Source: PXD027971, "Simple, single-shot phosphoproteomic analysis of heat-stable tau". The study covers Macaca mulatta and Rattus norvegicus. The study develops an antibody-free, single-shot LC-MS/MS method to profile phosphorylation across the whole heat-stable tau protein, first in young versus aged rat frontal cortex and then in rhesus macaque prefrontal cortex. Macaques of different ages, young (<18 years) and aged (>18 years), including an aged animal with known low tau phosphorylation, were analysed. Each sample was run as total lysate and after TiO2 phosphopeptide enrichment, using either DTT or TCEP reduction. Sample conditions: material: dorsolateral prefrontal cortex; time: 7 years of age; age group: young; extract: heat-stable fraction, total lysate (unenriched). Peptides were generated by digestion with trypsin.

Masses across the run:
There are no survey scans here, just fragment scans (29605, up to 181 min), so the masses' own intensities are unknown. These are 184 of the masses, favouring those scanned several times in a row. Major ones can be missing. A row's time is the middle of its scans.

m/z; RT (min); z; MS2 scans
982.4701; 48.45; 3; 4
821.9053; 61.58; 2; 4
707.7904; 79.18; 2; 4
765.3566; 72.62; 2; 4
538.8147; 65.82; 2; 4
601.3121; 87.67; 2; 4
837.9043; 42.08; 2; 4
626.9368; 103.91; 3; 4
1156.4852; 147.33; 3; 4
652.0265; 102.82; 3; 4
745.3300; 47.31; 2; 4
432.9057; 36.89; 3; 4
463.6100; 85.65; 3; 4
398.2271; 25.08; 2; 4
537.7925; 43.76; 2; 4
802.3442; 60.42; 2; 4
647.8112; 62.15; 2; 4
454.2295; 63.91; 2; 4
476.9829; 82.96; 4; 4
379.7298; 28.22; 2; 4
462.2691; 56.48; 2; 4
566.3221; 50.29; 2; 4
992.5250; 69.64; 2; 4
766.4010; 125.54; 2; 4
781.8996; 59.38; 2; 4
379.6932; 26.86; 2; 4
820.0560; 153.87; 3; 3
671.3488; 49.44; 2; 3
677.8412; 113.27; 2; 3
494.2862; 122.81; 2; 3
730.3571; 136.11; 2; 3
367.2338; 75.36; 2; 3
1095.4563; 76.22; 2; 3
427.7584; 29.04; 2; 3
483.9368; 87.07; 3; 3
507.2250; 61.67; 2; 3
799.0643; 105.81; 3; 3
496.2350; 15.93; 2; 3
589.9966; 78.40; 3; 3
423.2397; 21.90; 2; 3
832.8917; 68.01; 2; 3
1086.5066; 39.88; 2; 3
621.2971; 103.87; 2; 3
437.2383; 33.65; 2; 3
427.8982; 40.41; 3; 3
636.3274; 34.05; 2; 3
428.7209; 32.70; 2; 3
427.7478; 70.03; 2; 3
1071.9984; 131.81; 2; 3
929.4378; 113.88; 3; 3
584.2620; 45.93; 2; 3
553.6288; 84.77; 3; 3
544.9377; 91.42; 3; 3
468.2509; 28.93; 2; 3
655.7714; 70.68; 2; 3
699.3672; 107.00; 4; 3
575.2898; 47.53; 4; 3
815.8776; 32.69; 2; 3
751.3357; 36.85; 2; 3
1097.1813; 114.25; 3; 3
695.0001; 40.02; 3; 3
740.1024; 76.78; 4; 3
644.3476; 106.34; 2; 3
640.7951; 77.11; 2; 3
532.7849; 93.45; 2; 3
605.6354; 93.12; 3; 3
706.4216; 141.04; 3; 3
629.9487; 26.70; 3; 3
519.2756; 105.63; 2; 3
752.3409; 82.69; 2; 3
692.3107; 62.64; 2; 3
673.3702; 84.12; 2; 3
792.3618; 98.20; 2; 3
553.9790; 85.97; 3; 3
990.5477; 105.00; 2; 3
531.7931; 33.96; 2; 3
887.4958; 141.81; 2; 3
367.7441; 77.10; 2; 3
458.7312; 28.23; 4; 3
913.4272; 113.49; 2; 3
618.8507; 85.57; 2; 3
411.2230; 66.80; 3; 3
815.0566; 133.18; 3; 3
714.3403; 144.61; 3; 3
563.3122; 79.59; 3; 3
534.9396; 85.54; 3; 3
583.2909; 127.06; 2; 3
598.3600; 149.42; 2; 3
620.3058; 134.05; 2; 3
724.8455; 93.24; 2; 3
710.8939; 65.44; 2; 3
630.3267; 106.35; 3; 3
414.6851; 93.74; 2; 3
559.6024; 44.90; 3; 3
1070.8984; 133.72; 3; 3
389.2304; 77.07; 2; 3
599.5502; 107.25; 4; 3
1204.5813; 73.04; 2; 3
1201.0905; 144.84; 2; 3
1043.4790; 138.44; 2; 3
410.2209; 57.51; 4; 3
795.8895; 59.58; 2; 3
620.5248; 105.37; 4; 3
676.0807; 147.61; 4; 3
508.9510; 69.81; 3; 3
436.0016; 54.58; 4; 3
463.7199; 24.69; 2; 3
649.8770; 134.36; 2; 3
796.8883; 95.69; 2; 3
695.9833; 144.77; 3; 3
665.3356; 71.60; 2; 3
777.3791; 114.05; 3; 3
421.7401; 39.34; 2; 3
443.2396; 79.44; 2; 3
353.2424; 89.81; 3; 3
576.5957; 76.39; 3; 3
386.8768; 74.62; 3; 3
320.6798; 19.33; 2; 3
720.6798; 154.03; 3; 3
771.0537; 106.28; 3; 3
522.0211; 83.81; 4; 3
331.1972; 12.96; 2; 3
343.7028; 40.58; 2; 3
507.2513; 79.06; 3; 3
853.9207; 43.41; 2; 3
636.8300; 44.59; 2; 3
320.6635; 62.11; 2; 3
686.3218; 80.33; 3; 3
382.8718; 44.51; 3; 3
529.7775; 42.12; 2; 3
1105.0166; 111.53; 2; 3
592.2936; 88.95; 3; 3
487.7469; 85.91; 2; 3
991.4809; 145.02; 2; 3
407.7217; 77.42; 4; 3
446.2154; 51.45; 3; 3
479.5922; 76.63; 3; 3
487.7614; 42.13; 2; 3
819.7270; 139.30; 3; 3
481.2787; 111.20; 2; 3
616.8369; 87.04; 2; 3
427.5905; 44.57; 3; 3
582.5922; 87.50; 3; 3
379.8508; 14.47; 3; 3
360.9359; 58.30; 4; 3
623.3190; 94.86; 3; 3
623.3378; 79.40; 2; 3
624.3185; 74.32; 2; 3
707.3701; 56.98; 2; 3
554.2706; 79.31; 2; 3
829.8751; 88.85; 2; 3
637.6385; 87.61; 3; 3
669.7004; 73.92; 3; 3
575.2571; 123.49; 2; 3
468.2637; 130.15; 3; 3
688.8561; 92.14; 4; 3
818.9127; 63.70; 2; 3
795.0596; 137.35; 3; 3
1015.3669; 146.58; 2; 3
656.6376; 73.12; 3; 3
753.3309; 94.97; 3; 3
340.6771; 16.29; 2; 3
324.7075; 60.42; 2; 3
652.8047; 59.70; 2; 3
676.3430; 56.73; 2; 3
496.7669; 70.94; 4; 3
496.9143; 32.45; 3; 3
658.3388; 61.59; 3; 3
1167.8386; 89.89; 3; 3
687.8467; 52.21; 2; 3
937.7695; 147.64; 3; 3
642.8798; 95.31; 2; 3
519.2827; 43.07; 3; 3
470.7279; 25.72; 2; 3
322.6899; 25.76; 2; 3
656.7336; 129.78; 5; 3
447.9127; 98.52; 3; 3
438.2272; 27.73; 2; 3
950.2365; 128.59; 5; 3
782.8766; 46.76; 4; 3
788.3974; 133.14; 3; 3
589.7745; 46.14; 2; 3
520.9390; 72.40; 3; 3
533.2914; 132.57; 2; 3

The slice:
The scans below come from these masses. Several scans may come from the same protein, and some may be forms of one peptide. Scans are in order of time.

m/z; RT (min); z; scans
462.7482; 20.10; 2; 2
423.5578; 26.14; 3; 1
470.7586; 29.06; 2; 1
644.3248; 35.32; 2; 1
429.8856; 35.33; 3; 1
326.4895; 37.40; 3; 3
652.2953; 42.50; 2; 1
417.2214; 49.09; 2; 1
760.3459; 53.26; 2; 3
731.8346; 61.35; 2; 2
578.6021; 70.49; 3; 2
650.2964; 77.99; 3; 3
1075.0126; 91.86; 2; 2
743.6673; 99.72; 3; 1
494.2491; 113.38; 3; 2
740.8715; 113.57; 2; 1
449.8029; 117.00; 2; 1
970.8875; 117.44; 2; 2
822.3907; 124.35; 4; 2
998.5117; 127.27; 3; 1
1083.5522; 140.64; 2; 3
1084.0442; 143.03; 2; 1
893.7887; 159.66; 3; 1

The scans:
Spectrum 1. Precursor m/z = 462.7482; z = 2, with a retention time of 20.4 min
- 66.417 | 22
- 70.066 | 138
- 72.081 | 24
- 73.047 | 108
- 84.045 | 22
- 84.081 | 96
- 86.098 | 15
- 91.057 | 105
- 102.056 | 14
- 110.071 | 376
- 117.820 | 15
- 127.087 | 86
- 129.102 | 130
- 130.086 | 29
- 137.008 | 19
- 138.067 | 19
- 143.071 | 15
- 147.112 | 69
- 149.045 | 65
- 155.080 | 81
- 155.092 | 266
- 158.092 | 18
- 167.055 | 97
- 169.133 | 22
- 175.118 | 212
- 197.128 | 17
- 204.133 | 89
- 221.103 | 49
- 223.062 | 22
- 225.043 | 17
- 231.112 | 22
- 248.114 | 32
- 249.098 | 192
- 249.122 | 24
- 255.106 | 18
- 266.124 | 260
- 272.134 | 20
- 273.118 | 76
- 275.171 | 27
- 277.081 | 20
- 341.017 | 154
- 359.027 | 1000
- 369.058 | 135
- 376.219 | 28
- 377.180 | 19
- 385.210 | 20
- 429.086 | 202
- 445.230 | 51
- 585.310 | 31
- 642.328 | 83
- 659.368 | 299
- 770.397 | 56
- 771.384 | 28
Ions assigned: imm H at 110.071, y7 at 659.368, b2 at 266.124, b2-NH3 at 249.098, imm P at 70.066, y1-H2O at 129.102, imm K-NH3 at 84.081, y2 at 204.133, y1 at 147.112, y8-NH3 at 770.397, b2-H2O at 248.114, y1-NH3 at 130.086, y4 at 376.219, y3 at 275.171, imm V at 72.081, imm Q-NH3 at 84.045, y8-H2O++ at 385.210
Likeliest peptide: HQPVSTAGK 99%
Protein: Ankyrin 2 (ANK2, F7H4E8)

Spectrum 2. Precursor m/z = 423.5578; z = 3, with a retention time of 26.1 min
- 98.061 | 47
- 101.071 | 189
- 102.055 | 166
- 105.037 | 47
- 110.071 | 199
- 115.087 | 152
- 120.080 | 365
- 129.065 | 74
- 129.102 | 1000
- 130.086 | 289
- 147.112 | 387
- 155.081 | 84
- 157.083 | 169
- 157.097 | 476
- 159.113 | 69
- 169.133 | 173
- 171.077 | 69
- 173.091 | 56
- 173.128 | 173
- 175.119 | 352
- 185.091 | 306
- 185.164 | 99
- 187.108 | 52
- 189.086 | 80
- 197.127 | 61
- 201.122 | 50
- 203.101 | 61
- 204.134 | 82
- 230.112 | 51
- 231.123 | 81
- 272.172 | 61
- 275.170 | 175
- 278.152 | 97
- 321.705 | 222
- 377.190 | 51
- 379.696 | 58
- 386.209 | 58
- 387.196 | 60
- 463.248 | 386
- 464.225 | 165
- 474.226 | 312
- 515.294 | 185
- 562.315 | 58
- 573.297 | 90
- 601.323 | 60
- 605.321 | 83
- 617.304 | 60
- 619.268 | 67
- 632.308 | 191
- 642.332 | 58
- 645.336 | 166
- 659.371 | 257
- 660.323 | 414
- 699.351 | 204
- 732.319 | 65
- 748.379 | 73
Compared with scan 1, this peptide measures about 344.17 Da heavier. Shared peaks include scan 1's y1, y2, y3 and y7.
Ions assigned: y1-H2O at 129.102, y1 at 147.112, y5 at 463.248, y1-NH3 at 130.086, y7 at 659.371, imm H at 110.071, imm Q at 101.071, y3 at 275.170, b4-H2O at 464.225, y2 at 204.134, a2 at 189.086, y6 at 562.315, b3++ at 173.091, y2-NH3 at 187.108, internal-TAG at 230.112
Likeliest peptide: TDKHQPVSTAGK 99%
Protein: Ankyrin 2 (ANK2, F7H4E8)
Probable second peptide in the scan: SPSVSPDR/2 at m/z 422.71, with y1 at 175.119, b2 at 185.091, y3 at 387.196, y4 at 474.226, y5 at 573.297, y6 at 660.323

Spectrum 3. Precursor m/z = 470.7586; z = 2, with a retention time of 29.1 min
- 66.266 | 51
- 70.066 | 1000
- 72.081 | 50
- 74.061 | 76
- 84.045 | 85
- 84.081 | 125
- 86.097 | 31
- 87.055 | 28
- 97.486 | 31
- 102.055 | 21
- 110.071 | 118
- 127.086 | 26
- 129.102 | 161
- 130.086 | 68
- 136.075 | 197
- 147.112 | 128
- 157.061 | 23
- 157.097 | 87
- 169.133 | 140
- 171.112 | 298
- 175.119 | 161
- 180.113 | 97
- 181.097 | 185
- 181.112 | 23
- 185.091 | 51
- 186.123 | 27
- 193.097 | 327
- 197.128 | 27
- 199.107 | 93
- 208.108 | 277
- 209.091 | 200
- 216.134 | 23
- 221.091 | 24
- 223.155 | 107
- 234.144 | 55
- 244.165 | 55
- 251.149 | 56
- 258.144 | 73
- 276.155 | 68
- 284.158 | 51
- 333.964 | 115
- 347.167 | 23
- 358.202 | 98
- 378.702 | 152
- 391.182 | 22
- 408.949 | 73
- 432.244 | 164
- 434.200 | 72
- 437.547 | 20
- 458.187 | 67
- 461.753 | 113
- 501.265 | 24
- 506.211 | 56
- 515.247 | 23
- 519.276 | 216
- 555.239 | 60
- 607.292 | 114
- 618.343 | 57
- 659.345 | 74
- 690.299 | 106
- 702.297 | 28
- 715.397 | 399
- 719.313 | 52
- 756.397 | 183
Ions assigned: imm P at 70.066, y7 at 715.397, b2-H2O at 208.108, y5 at 519.276, b2-NH3 at 209.091, y4 at 432.244, y1-H2O at 129.102, internal-PV-CO at 169.133, y1 at 147.112, imm K-NH3 at 84.081, parent-H2O++ at 461.753, y7++ at 358.202, internal-SP-CO at 157.097, imm Q-NH3 at 84.045, imm T at 74.061, y1-NH3 at 130.086, y6 at 618.343, y2 at 234.144, internal-SP at 185.091, internal-PVS at 284.158, imm V at 72.081, internal-PV at 197.128, y5-H2O at 501.265, y2-H2O at 216.134
Likeliest peptide: QPPVSPTSK 99%
Protein: Ankyrin 2 (ANK2, F7H4E8)
Probable second peptide in the scan: TPPSSGEPPKSGDR/3 at m/z 471.23, with y1 at 175.119, b2 at 199.107, y3 at 347.167, y4 at 434.200, y6 at 659.345, y7 at 756.397

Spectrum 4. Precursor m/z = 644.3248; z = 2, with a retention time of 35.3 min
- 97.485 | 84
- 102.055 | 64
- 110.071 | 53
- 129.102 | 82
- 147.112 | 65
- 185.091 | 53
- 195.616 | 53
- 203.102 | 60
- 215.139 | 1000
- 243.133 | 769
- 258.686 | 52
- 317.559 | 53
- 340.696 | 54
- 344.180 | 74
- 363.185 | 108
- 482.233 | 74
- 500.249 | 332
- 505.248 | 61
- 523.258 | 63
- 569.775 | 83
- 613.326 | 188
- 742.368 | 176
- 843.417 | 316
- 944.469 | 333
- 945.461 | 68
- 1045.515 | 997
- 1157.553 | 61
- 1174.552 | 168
Ions assigned: a2 at 215.139, y9 at 1045.515, b2 at 243.133, y8 at 944.469, y4 at 500.249, y7 at 843.417, y5 at 613.326, y6 at 742.368, y10 at 1174.552, y3 at 363.185, y1-H2O at 129.102, y4-H2O at 482.233, b3 at 344.180, y1 at 147.112, imm E at 102.055, y9++ at 523.258, internal-TT at 203.102, internal-TT-H2O at 185.091, imm H at 110.071
Likeliest peptide: IETTTEIHSEK 99%
Protein: Ankyrin 2 (ANK2, F7H4E8)

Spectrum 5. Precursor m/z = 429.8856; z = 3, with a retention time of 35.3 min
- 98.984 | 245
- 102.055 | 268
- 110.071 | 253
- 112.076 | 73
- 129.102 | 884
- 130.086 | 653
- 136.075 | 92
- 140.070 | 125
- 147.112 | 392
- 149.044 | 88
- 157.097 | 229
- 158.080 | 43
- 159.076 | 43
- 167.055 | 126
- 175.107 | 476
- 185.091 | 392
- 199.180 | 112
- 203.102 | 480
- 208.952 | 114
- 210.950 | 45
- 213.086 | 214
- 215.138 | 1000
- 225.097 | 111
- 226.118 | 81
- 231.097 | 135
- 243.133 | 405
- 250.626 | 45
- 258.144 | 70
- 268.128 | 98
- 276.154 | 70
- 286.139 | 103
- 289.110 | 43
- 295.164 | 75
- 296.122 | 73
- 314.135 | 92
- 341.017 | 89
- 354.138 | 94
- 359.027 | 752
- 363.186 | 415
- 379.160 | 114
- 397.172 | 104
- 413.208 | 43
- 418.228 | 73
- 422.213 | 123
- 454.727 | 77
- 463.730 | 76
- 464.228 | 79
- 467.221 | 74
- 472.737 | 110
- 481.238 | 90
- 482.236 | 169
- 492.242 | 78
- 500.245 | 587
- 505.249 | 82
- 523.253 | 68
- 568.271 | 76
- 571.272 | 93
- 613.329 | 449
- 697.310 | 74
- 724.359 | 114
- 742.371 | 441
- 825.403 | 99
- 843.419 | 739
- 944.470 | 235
The same neutral mass as scan 4, in a different charge state and at about the same time. Shared peaks include that scan's b2, y1, y3, y4, y5, y6, y7 and y8.
Ions assigned: a2 at 215.138, y1-H2O at 129.102, y7 at 843.419, y1-NH3 at 130.086, y4 at 500.245, internal-TT at 203.102, internal-TT-CO at 175.107, y5 at 613.329, y6 at 742.371, y3 at 363.186, b2 at 243.133, y1 at 147.112, internal-TT-H2O at 185.091, imm E at 102.055, imm H at 110.071, y8 at 944.470, internal-ET-H2O at 213.086, y4-H2O at 482.236, internal-ET at 231.097, y7++ at 422.213, y6-H2O at 724.359, internal-HS at 225.097, y8++ at 472.737, y7-H2O at 825.403, internal-HSE at 354.138, b10++ at 571.272, internal-TEIH at 481.238, y8-NH3++ at 464.228, y8-H2O++ at 463.730, internal-EIHS at 467.221, y2-H2O at 258.144, y2 at 276.154, y4++ at 250.626, y7-H2O++ at 413.208
Likeliest peptide: IETTTEIHSEK 99%
Protein: Ankyrin 2 (ANK2, F7H4E8)

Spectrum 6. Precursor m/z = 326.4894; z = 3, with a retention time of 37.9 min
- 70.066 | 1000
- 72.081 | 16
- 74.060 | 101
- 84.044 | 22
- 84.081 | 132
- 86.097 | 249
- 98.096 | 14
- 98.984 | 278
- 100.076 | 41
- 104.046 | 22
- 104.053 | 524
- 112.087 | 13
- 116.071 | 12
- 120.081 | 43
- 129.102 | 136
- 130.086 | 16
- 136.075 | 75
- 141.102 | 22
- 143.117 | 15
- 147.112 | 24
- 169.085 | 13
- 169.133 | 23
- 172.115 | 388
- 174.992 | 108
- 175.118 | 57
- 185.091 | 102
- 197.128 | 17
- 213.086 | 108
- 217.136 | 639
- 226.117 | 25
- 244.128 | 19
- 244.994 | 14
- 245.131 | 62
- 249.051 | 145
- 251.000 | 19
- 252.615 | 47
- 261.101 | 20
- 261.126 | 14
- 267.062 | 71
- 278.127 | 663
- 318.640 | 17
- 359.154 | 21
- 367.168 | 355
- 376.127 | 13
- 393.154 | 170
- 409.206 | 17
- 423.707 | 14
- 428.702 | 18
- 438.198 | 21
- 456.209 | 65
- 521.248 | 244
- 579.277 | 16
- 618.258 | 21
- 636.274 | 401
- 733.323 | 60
Ions assigned: imm P at 70.066, y2 at 278.127, a2 at 217.136, imm M at 104.053, y5 at 636.274, y6++ at 367.168, imm L/I at 86.097, y4 at 521.248, y3 at 393.154, imm K-NH3 at 84.081, internal-PD at 213.086, internal-PD-CO at 185.091, internal-PDKD at 456.209, b2 at 245.131, y6 at 733.323, y1 at 175.118, y4-NH3++ at 252.615, y5-H2O at 618.258, internal-DKD at 359.154, y2-NH3 at 261.101, internal-DK at 244.128, y5++ at 318.640, y7++ at 423.707, y4++ at 261.126, imm R-NH3 at 112.087, y3-NH3 at 376.127
Likeliest peptide: MLPDKDCR 99%
Protein: Cofilin 1 (CFL1, A0A1D5RAM4)

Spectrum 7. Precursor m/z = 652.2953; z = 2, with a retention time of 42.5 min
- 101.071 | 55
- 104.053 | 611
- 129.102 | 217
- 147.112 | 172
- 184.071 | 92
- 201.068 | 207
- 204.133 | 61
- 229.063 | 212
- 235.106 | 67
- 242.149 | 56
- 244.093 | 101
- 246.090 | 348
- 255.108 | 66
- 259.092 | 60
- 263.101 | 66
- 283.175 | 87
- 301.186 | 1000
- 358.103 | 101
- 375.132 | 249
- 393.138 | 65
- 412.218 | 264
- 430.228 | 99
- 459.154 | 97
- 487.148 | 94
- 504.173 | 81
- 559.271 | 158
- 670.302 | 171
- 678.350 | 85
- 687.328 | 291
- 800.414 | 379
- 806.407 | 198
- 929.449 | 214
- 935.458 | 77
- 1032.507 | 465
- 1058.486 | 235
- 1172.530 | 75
Ions assigned: y3 at 301.186, imm M at 104.053, y7 at 800.414, b2 at 246.090, y6 at 687.328, y4-H2O at 412.218, b3 at 375.132, y9 at 1058.486, y1-H2O at 129.102, y8 at 929.449, b2-NH3 at 229.063, y1 at 147.112, y6-NH3 at 670.302, y5 at 559.271, internal-NE at 244.093, b3-NH3 at 358.103, y4 at 430.228, b4-NH3 at 487.148, y3-H2O at 283.175, b4 at 504.173, y10 at 1172.530, y2 at 204.133, internal-EE at 259.092, internal-IQ at 242.149, imm Q at 101.071
Likeliest peptide: MNEEIQEEPGK 99%
Protein: Ankyrin 2 (ANK2, F7H4E8)

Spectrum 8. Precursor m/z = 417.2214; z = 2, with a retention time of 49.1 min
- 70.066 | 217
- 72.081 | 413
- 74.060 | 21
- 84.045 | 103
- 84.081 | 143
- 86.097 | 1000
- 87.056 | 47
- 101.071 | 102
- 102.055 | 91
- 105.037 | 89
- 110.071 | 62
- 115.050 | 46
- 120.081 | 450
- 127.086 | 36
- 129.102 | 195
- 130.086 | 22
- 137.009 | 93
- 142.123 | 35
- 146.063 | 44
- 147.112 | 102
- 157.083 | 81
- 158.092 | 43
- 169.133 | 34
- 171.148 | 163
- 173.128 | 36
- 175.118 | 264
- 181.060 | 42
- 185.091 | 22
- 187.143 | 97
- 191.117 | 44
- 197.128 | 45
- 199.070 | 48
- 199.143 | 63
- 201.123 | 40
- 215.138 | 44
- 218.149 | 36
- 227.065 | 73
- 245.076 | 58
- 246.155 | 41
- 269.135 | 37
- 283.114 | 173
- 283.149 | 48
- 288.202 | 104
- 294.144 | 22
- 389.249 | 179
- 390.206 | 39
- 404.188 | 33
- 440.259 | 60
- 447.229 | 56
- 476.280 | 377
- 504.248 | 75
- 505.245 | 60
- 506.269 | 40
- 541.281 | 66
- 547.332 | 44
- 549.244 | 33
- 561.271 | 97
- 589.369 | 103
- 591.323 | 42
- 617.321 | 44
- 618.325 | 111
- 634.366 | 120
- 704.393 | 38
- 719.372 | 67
Ions assigned: imm L/I at 86.097, y4 at 476.280, y1 at 175.118, y3 at 389.249, y2 at 288.202, y5 at 589.369, imm E-H2O at 84.045, a1 at 102.055, b2-H2O at 227.065, b2 at 245.076, y1-NH3 at 158.092, y6 at 704.393, imm T at 74.060
Likeliest peptide: EDLSTLR 99%
Protein: Cadherin domain-containing protein (EGK_16962, G7MVC1)

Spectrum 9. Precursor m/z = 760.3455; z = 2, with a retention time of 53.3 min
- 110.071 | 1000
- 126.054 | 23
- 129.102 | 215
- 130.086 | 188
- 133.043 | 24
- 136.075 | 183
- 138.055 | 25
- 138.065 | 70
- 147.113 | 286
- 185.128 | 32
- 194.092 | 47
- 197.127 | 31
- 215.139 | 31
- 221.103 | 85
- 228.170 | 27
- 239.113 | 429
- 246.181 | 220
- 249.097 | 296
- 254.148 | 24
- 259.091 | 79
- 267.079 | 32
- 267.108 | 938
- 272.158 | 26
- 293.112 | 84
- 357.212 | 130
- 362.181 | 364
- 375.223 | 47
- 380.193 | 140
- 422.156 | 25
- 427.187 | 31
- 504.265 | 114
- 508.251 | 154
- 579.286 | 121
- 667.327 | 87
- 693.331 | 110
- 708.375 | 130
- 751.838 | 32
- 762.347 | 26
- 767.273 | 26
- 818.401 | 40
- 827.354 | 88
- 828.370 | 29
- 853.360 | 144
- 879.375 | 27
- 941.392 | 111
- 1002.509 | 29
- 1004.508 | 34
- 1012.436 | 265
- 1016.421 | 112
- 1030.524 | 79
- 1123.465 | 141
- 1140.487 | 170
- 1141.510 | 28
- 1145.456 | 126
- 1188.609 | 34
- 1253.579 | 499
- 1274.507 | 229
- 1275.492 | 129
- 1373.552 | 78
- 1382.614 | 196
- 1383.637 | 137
Ions assigned: imm H at 110.071, b2 at 267.108, y10 at 1253.579, a2 at 239.113, b3-H2O at 362.181, b2-H2O at 249.097, y1 at 147.113, y8 at 1012.436, b10 at 1274.507, y2 at 246.181, y1-H2O at 129.102, y11 at 1382.614, y1-NH3 at 130.086, imm Y at 136.075, y9 at 1140.487, b4 at 508.251, b7 at 853.360, y9-NH3 at 1123.465, b3 at 380.193, y3-H2O at 357.212, b9 at 1145.456, b5 at 579.286, y4 at 504.265, b8 at 1016.421, y7 at 941.392, b6 at 693.331, y6 at 827.354, y5 at 667.327, internal-YE at 293.112, internal-EE at 259.091, y3 at 375.223, parent-NH3++ at 751.838, b7++ at 427.187, y2-H2O at 228.170, internal-YEE at 422.156, imm C(cam) at 133.043
Likeliest peptide: HELQANC[Carbamidomethyl]YEEVK 99%
Protein: Cofilin 1 (CFL1, A0A1D5RAM4)

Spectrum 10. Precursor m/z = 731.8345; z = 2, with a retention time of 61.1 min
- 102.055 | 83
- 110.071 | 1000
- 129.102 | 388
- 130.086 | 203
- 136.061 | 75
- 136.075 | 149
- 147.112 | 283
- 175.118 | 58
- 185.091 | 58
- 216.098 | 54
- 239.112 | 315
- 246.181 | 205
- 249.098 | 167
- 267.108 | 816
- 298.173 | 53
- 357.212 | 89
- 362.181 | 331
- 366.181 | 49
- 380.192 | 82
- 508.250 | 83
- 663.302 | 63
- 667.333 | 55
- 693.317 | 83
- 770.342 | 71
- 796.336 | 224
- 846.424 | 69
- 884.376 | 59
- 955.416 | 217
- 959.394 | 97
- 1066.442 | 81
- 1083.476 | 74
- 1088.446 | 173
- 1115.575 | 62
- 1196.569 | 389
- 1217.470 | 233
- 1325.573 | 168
Against scan 9, this peptide measures about 57.02 Da lighter. Shared peaks include that scan's b2, b3, b4, y1, y2 and y5. Shifted by that mass: that scan's b7 to 796.336, b8 to 959.394, b9 to 1088.446, b10 to 1217.470, y6 to 770.342.
Ions assigned: imm H at 110.071, b2 at 267.108, y10 at 1196.569, y1-H2O at 129.102, b3-H2O at 362.181, a2 at 239.112, y1 at 147.112, b10 at 1217.470, b7 at 796.336, y8 at 955.416, y2 at 246.181, y1-NH3 at 130.086, b9 at 1088.446, b2-H2O at 249.098, imm Y at 136.075, b8 at 959.394, y3-H2O at 357.212, imm E at 102.055, b4 at 508.250, b3 at 380.192, y9-NH3 at 1066.442, y9 at 1083.476, y6 at 770.342, y11++ at 663.302, y7 at 884.376, y5 at 667.333
Likeliest peptide: HELQANCYEEVK 99%
Protein: Cofilin 1 (CFL1, A0A1D5RAM4)

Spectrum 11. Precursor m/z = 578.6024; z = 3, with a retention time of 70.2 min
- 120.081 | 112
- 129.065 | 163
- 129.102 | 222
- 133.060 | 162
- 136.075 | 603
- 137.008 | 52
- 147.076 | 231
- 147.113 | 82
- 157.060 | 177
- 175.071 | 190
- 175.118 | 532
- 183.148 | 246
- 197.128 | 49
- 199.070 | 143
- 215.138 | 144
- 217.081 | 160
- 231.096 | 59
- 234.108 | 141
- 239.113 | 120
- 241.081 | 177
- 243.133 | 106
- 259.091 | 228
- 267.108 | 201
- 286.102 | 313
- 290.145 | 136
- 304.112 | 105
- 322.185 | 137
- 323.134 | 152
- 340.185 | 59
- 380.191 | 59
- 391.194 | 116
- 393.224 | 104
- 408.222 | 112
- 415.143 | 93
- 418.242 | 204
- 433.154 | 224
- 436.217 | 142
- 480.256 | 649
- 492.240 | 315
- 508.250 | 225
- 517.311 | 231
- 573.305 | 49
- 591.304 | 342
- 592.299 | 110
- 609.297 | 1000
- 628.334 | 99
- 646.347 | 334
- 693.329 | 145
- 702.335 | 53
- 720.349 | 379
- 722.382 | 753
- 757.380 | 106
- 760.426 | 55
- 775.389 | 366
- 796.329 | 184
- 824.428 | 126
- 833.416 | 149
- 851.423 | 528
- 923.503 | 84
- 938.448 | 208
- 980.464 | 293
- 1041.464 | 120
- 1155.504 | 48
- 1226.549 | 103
Compared with scan 9, this peptide measures about 214.11 Da heavier. The peaks in common include that scan's b2, b3, b4 and b6. Moved by the same mass: scan 9's y6 to 1041.464 (y8 here), y7 to 1155.504 (y9 here), y8 to 1226.549 (y10 here).
Ions assigned: a4 at 480.256, imm Y at 136.075, y1 at 175.118, y6 at 775.389, y5 at 646.347, y4 at 517.311, b4 at 508.250, y7 at 938.448, y3 at 418.242, b2 at 267.108, b7 at 796.329, b6 at 693.329, y2 at 290.145, y8 at 1041.464, a2 at 239.113, y6-H2O at 757.380, y10 at 1226.549, y5-H2O at 628.334, b3 at 380.191, y9 at 1155.504
Likeliest peptide: HELQANCYEEVKDR 99%
Protein: Cofilin 1 (CFL1, A0A1D5RAM4)

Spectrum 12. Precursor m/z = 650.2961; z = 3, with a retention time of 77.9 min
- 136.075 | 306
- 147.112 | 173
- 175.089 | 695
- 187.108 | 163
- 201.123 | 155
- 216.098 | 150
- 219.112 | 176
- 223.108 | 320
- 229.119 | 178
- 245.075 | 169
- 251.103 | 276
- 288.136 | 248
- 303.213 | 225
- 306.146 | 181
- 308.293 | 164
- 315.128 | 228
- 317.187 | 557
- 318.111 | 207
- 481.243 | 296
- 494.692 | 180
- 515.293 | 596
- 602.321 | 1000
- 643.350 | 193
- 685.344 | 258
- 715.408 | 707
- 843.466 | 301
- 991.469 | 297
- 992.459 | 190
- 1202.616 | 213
Ions assigned: y5 at 602.321, y6 at 715.408, a2 at 175.089, y4 at 515.293, y7 at 843.466, internal-EQG at 315.128, y2 at 303.213, y10 at 1202.616, b3 at 318.111, internal-DL at 229.119, y1 at 147.112, internal-DE at 245.075, internal-IS at 201.123
Likeliest peptide: MADEQGDMDLQISPDRK 99%
Protein: Ankyrin 2 (ANK2, F7H4E8)

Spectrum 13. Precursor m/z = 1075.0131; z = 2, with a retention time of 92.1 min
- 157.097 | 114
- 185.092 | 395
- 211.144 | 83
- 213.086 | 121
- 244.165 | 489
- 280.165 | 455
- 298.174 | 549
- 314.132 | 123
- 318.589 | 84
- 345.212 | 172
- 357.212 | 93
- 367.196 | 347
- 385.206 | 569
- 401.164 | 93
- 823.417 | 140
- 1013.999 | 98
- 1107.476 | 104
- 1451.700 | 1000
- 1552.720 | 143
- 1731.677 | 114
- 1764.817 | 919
Ions assigned: y13 at 1451.700, y16 at 1764.817, b4 at 385.206, b3 at 298.174, y2 at 244.165, b3-H2O at 280.165, b2 at 185.092, b4-H2O at 367.196, y3 at 345.212, y14 at 1552.720, y7 at 823.417, internal-PDT at 314.132, internal-PD at 213.086, a2 at 157.097, a4 at 357.212, internal-SPDT at 401.164, internal-PL at 211.144
Likeliest peptide: SPLSPDTPSSEEVSYEVTPK 90%
Protein: Ankyrin 2 (ANK2, F7H4E8)

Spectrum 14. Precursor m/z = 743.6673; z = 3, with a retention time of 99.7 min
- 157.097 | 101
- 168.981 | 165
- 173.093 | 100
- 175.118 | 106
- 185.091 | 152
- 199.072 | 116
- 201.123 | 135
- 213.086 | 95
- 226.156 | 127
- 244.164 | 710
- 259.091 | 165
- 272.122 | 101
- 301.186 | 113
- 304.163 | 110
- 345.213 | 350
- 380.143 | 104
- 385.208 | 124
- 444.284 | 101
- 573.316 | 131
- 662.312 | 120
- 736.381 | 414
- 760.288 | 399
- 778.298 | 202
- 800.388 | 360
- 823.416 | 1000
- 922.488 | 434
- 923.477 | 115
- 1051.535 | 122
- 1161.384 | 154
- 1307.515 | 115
Compared with scan 13, the neutral mass is about 79.97 Da heavier. Recurring here: scan 13's b2, b4, y2, y3 and y7.
Ions assigned: y7 at 823.416, y2 at 244.164, y8 at 922.488, y6 at 736.381, b7-H2O at 760.288, y3 at 345.213, b7 at 778.298, internal-EE at 259.091, b2 at 185.091, internal-LS at 201.123, y5 at 573.316, y2-H2O at 226.156, b4 at 385.208, y9 at 1051.535, b12 at 1307.515, internal-SYE at 380.143, y4 at 444.284, a2 at 157.097, internal-PSS at 272.122, internal-PD at 213.086
Likeliest peptide: SPLSPDT[Phospho]PSSEEVSYEVTPK 55% / SPLS[Phospho]PDTPSSEEVSYEVTPK 35%
The fragments leave the site open.
Protein: Ankyrin 2 (ANK2, F7H4E8)

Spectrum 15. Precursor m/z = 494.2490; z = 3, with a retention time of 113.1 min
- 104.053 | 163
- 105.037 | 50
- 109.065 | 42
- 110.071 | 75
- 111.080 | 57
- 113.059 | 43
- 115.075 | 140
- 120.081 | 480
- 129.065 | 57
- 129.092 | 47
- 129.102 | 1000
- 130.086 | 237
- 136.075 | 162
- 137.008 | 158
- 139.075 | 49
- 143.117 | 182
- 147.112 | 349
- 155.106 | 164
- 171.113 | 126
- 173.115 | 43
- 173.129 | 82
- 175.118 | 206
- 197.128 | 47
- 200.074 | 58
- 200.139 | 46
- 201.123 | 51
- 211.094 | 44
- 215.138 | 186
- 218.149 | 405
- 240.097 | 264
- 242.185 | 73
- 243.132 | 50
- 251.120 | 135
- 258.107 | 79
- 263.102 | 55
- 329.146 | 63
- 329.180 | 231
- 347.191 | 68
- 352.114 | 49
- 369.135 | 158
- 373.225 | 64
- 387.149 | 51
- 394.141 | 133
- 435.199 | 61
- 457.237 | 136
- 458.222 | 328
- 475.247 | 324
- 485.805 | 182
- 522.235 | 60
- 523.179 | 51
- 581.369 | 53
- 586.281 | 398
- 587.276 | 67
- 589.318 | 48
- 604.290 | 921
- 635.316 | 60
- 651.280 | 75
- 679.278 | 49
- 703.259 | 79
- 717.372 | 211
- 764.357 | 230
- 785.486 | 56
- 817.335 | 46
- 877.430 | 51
Ions assigned: y1-H2O at 129.102, y5 at 604.290, imm F at 120.081, y2 at 218.149, y5-H2O at 586.281, y1 at 147.112, y4-NH3 at 458.222, y4 at 475.247, internal-EQ-H2O at 240.097, y1-NH3 at 130.086, y3-H2O at 329.180, b6 at 764.357, y6 at 717.372, internal-EL-CO at 215.138, imm M at 104.053, internal-EQE-H2O at 369.135, y4-H2O at 457.237, internal-MFD at 394.141, internal-EQ at 258.107, b2 at 242.185, y3 at 347.191, b3 at 373.225, internal-QEA at 329.146, internal-KMFD at 522.235, b5 at 635.316, internal-FD at 263.102, y2-NH3 at 201.123, internal-MFDE at 523.179, internal-EQE at 387.149, internal-EL at 243.132, y2-H2O at 200.139
Likeliest peptide: IKMFDELEQEAK 99%
Protein: Ankyrin 2 (ANK2, F7H4E8)

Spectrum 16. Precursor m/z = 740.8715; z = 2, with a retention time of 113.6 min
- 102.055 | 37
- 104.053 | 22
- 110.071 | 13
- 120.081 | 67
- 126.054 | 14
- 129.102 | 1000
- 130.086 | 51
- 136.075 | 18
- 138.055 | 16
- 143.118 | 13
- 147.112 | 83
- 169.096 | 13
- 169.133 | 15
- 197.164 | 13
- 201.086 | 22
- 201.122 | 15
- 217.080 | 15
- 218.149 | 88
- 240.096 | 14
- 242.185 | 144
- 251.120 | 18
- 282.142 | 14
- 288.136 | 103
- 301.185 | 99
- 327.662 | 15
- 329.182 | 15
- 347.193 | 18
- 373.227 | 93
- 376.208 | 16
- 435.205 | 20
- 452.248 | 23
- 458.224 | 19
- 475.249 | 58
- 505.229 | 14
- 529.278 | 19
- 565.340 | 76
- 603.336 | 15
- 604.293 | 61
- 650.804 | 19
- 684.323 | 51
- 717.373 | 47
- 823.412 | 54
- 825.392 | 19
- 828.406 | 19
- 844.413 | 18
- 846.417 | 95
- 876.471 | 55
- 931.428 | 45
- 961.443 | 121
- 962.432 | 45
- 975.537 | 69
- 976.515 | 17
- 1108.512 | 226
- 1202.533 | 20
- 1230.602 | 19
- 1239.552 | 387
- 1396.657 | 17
The same neutral mass as scan 15, at another charge and at about the same time. Recurring here: that scan's b2, b3, y1, y2, y3, y4, y5 and y6.
Ions assigned: y1-H2O at 129.102, y10 at 1239.552, y9 at 1108.512, b2 at 242.185, y8 at 961.443, y7 at 846.417, b3 at 373.227, y2 at 218.149, y1 at 147.112, imm F at 120.081, y5 at 604.293, y4 at 475.249, y11++ at 684.323, y1-NH3 at 130.086, y6 at 717.373, imm E at 102.055, internal-EA at 201.086, imm M at 104.053, y7-H2O at 828.406, y4-NH3 at 458.224, y3 at 347.193, y2-NH3 at 201.122, y3-H2O at 329.182, internal-FDEL at 505.229
Likeliest peptide: IKMFDELEQEAK 99%
Protein: Ankyrin 2 (ANK2, F7H4E8)

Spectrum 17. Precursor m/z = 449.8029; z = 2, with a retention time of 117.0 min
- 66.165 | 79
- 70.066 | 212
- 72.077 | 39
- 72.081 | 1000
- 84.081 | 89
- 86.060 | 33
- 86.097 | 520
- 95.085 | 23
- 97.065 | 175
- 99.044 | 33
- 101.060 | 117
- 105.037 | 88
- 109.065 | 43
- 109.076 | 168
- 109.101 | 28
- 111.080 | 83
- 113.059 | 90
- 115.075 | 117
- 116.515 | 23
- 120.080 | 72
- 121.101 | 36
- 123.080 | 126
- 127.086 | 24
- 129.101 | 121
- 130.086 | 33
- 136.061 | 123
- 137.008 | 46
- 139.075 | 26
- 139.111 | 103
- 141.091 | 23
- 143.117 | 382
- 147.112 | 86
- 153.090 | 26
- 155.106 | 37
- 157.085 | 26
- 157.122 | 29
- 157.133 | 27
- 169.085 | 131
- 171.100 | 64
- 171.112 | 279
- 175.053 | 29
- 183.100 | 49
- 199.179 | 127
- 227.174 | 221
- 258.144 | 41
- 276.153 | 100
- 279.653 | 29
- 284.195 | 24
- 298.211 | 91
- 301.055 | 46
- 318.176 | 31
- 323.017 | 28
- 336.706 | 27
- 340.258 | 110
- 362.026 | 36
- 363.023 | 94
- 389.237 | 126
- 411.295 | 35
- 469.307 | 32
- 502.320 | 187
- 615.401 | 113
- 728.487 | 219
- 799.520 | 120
Ions assigned: imm V at 72.081, imm L/I at 86.097, a2 at 143.117, b2 at 171.112, internal-LL at 227.174, y6 at 728.487, y4 at 502.320, internal-LL-CO at 199.179, y3 at 389.237, y1-H2O at 129.101, y7 at 799.520, y5 at 615.401, internal-LLL at 340.258, y2 at 276.153, internal-ALL at 298.211, imm K-NH3 at 84.081, y1 at 147.112, y2-H2O at 258.144, internal-ALLL at 411.295, y1-NH3 at 130.086, b3 at 284.195
Likeliest peptide: VALLLLEK 98%
Protein: Ankyrin 2 (ANK2, F7H4E8)

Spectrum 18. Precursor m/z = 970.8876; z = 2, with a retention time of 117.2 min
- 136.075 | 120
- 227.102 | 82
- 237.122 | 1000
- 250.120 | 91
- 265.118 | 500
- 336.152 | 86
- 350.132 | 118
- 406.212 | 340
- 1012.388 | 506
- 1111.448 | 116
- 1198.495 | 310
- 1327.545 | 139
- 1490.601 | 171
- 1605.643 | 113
Ions assigned: a2 at 237.122, y9 at 1012.388, b2 at 265.118, y4 at 406.212, y11 at 1198.495, y13 at 1490.601, y12 at 1327.545, imm Y at 136.075, internal-YAD at 350.132, y10 at 1111.448, y14 at 1605.643, y2 at 250.120, b3 at 336.152
Likeliest peptide: TYADYESVNECMEGVCK 99%
Protein: Enhancer of rudimentary homolog (ERH, I0FGK6)

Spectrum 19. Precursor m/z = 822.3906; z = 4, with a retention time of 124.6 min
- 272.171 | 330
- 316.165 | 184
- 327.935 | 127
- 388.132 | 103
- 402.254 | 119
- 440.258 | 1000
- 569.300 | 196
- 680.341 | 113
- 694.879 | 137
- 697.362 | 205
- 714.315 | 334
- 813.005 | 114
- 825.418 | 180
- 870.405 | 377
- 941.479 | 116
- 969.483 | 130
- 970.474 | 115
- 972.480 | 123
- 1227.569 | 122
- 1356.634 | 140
Ions assigned: no assignments
Likeliest peptide: unknown

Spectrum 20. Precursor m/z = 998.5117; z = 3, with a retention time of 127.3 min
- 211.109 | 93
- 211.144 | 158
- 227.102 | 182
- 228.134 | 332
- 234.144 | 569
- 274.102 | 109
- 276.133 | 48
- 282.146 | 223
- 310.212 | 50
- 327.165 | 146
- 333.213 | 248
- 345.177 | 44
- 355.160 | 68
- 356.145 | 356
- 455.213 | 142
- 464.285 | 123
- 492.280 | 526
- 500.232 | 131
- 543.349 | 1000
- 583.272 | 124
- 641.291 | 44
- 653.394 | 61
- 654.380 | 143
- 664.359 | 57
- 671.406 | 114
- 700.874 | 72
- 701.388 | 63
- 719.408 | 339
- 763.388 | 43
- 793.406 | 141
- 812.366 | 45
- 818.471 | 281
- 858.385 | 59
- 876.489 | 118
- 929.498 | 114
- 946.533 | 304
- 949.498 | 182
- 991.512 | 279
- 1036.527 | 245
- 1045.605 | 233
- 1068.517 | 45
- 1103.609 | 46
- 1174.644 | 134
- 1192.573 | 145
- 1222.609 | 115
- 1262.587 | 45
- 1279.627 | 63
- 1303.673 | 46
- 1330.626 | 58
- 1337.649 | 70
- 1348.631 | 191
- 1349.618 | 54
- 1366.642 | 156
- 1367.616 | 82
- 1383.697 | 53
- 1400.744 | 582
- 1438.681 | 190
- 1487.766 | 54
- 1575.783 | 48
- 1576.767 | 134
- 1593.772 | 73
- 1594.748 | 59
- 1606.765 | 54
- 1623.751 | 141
Ions assigned: y5 at 543.349, y12 at 1400.744, y2 at 234.144, internal-PPSPL at 492.280, internal-PEE at 356.145, b7 at 719.408, b2 at 228.134, y8 at 946.533, y7 at 818.471, y3 at 333.213, y9 at 1045.605, internal-PPS at 282.146, internal-PE at 227.102, internal-PL at 211.144, y6-NH3 at 654.380, internal-PEEV at 455.213, y10 at 1174.644, internal-PSSID at 500.232, internal-PEEVQ at 583.272, y6 at 671.406, y8-NH3 at 929.498, b2-NH3 at 211.109, b16 at 1593.772, y12++ at 700.874, y6-H2O at 653.394, y13 at 1487.766, y26++ at 1383.697, internal-PIV at 310.212, internal-QF at 276.133, y11 at 1303.673, b11 at 1103.609
Likeliest peptide: VQPPSPLPSSIDSNSSPEEVQFQPIVSK 99%
Protein: Ankyrin 2 (ANK2, F7H4E8)
Probable second peptide in the scan: ESGVGQTDWSGVEAGEFLK/2 at m/z 998.46, with b3 at 274.102, y7 at 793.406, y9 at 949.498, y10 at 1036.527, y11 at 1222.609, y13 at 1438.681

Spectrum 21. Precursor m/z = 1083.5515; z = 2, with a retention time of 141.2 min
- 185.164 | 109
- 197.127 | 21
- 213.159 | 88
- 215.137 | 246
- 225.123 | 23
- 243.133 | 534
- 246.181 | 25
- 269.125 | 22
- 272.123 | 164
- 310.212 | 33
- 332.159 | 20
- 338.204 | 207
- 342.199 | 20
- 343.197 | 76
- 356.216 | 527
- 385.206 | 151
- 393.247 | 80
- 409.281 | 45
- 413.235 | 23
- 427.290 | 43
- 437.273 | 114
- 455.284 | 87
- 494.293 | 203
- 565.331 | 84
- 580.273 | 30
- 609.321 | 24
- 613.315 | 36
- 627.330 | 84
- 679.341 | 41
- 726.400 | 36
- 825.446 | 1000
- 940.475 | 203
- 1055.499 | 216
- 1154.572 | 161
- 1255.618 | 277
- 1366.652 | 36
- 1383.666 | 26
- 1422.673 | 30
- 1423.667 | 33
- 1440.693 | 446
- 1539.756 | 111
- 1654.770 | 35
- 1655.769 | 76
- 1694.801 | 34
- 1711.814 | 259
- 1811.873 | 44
Ions assigned: y7 at 825.446, b2 at 243.133, b3 at 356.216, y13 at 1440.693, y11 at 1255.618, y16 at 1711.814, a2 at 215.137, y9 at 1055.499, b3-H2O at 338.204, y4 at 494.293, y8 at 940.475, internal-VGD at 272.123, y10 at 1154.572, internal-LVGD at 385.206, b4-H2O at 437.273, y14 at 1539.756, internal-LV-CO at 185.164, internal-LV at 213.159, b4 at 455.284, y5 at 565.331, b6 at 627.330, y3 at 393.247, b16-NH3 at 1655.769, a4 at 427.290, internal-PYATFV at 679.341, y12-NH3 at 1366.652, b7 at 726.400, y15 at 1654.770, y16-NH3 at 1694.801, y13-NH3 at 1423.667, y13-H2O at 1422.673, internal-PYATF at 580.273, y12 at 1383.666, y2 at 246.181, b6-H2O at 609.321, b2-H2O at 225.123, internal-PYA at 332.159
Likeliest peptide: EILVGDVGQTVDDPYATFVK 99%
Protein: Cofilin 1 (CFL1, A0A1D5RAM4)

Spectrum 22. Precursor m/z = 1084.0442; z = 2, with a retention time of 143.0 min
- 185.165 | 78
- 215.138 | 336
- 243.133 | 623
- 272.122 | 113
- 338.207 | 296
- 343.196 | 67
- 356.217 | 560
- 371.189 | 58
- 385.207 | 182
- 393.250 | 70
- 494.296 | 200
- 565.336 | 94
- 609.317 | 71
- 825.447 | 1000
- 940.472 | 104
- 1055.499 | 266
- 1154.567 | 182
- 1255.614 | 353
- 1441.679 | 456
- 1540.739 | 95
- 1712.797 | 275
Relative to scan 21, this peptide measures about 0.99 Da heavier. The peaks in common include scan 21's y3, y4, y5, y7, y8, y9, y10 and y11. Moved by the same mass: that scan's y13 to 1441.679, y14 to 1540.739, y16 to 1712.797.
Ions assigned: y7 at 825.447, b2 at 243.133, b3 at 356.217, y13 at 1441.679, y11 at 1255.614, a2 at 215.138, b3-H2O at 338.207, y16 at 1712.797, y9 at 1055.499, y4 at 494.296, internal-LVGD at 385.207, y10 at 1154.567, internal-VGD at 272.122, y8 at 940.472, y14 at 1540.739, y5 at 565.336, b6-H2O at 609.317, y3 at 393.250, internal-VGDV at 371.189
Likeliest peptide: EILVGDVGQ[Deamidated]TVDDPYATFVK 95%
Protein: Cofilin 1 (CFL1, A0A1D5RAM4)

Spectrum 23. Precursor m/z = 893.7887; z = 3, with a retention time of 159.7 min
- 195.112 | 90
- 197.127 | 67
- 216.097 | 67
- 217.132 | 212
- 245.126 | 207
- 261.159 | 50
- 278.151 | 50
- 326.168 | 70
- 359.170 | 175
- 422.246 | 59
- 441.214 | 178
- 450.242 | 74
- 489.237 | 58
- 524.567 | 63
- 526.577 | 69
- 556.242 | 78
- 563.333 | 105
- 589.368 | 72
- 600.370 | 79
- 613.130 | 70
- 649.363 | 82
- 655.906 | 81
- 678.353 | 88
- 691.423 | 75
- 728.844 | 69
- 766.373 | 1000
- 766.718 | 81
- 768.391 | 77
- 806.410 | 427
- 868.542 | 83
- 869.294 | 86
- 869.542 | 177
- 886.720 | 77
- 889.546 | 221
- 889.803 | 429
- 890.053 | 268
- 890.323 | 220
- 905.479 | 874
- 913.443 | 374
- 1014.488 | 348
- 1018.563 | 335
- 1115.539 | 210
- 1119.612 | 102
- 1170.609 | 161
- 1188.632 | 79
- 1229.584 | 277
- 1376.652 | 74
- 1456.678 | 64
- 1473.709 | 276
Ions assigned: y6 at 766.373, b8 at 905.479, b7 at 806.410, y7 at 913.443, y8 at 1014.488, b9 at 1018.563, y10 at 1229.584, y12 at 1473.709, internal-PF-CO at 217.132, y9 at 1115.539, internal-PF at 245.126, y3 at 441.214, internal-PFN at 359.170, b5 at 563.333, b10 at 1119.612, b6 at 678.353, b11-H2O at 1188.632, y4 at 556.242, y11 at 1376.652, b4 at 450.242, internal-PLD at 326.168, y12-NH3++ at 728.844, internal-NT at 216.097, y12-NH3 at 1456.678, a4 at 422.246, y2 at 278.151
Likeliest peptide: AQLHLDQVLTSPFNTTFPLDYMK 50% / AQIHLDQVITSPFNTTFPLDYMK 50%
These differ only by I and L, which have the same mass.
Protein: Ankyrin 2 (ANK2, F7H4E8)

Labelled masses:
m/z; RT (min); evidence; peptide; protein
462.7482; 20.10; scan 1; HQPVSTAGK; ANK2
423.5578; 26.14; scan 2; TDKHQPVSTAGK; ANK2
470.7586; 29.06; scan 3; QPPVSPTSK; ANK2
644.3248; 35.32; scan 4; IETTTEIHSEK; ANK2
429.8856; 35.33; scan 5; IETTTEIHSEK; ANK2
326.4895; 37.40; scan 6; MLPDKDCR; CFL1
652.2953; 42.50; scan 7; MNEEIQEEPGK; ANK2
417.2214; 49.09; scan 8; EDLSTLR; Cadherin domain-containing protein (G7MVC1)
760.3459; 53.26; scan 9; HELQANC[Carbamidomethyl]YEEVK; CFL1
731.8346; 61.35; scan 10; HELQANCYEEVK; CFL1
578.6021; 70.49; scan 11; HELQANCYEEVKDR; CFL1
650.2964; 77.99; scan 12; MADEQGDMDLQISPDRK; ANK2
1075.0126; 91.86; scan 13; SPLSPDTPSSEEVSYEVTPK; ANK2
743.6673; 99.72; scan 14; SPLSPDT[Phospho]PSSEEVSYEVTPK (site uncertain); ANK2
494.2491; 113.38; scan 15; IKMFDELEQEAK; ANK2
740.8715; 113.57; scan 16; IKMFDELEQEAK; ANK2
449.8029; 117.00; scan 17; VALLLLEK; ANK2
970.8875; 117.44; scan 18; TYADYESVNECMEGVCK; ERH
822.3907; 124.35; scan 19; unassigned; -
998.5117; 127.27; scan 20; VQPPSPLPSSIDSNSSPEEVQFQPIVSK; ANK2
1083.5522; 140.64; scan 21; EILVGDVGQTVDDPYATFVK; CFL1
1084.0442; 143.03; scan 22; EILVGDVGQ[Deamidated]TVDDPYATFVK; CFL1
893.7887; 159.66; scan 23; AQLHLDQVLTSPFNTTFPLDYMK (I or L uncertain); ANK2

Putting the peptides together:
- Scans 1, 2, 3, 4, 5, 7, 12, 13, 14, 15, 16, 17, 20 and 23: 11 peptides of Ankyrin 2 (ANK2, F7H4E8). These scans cover residues 626-633, 1941-1952, 1968-1976, 2111-2127, 2158-2180, 2263-2273, 2530-2549, 2591-2602, 2685-2712 and 2718-2728 of its 4045 residues.
- Scans 6, 9, 10, 11, 21 and 22: 4 peptides of Cofilin 1 (CFL1, A0A1D5RAM4). These scans cover residues 65-92 and 144-157 of its 177 residues.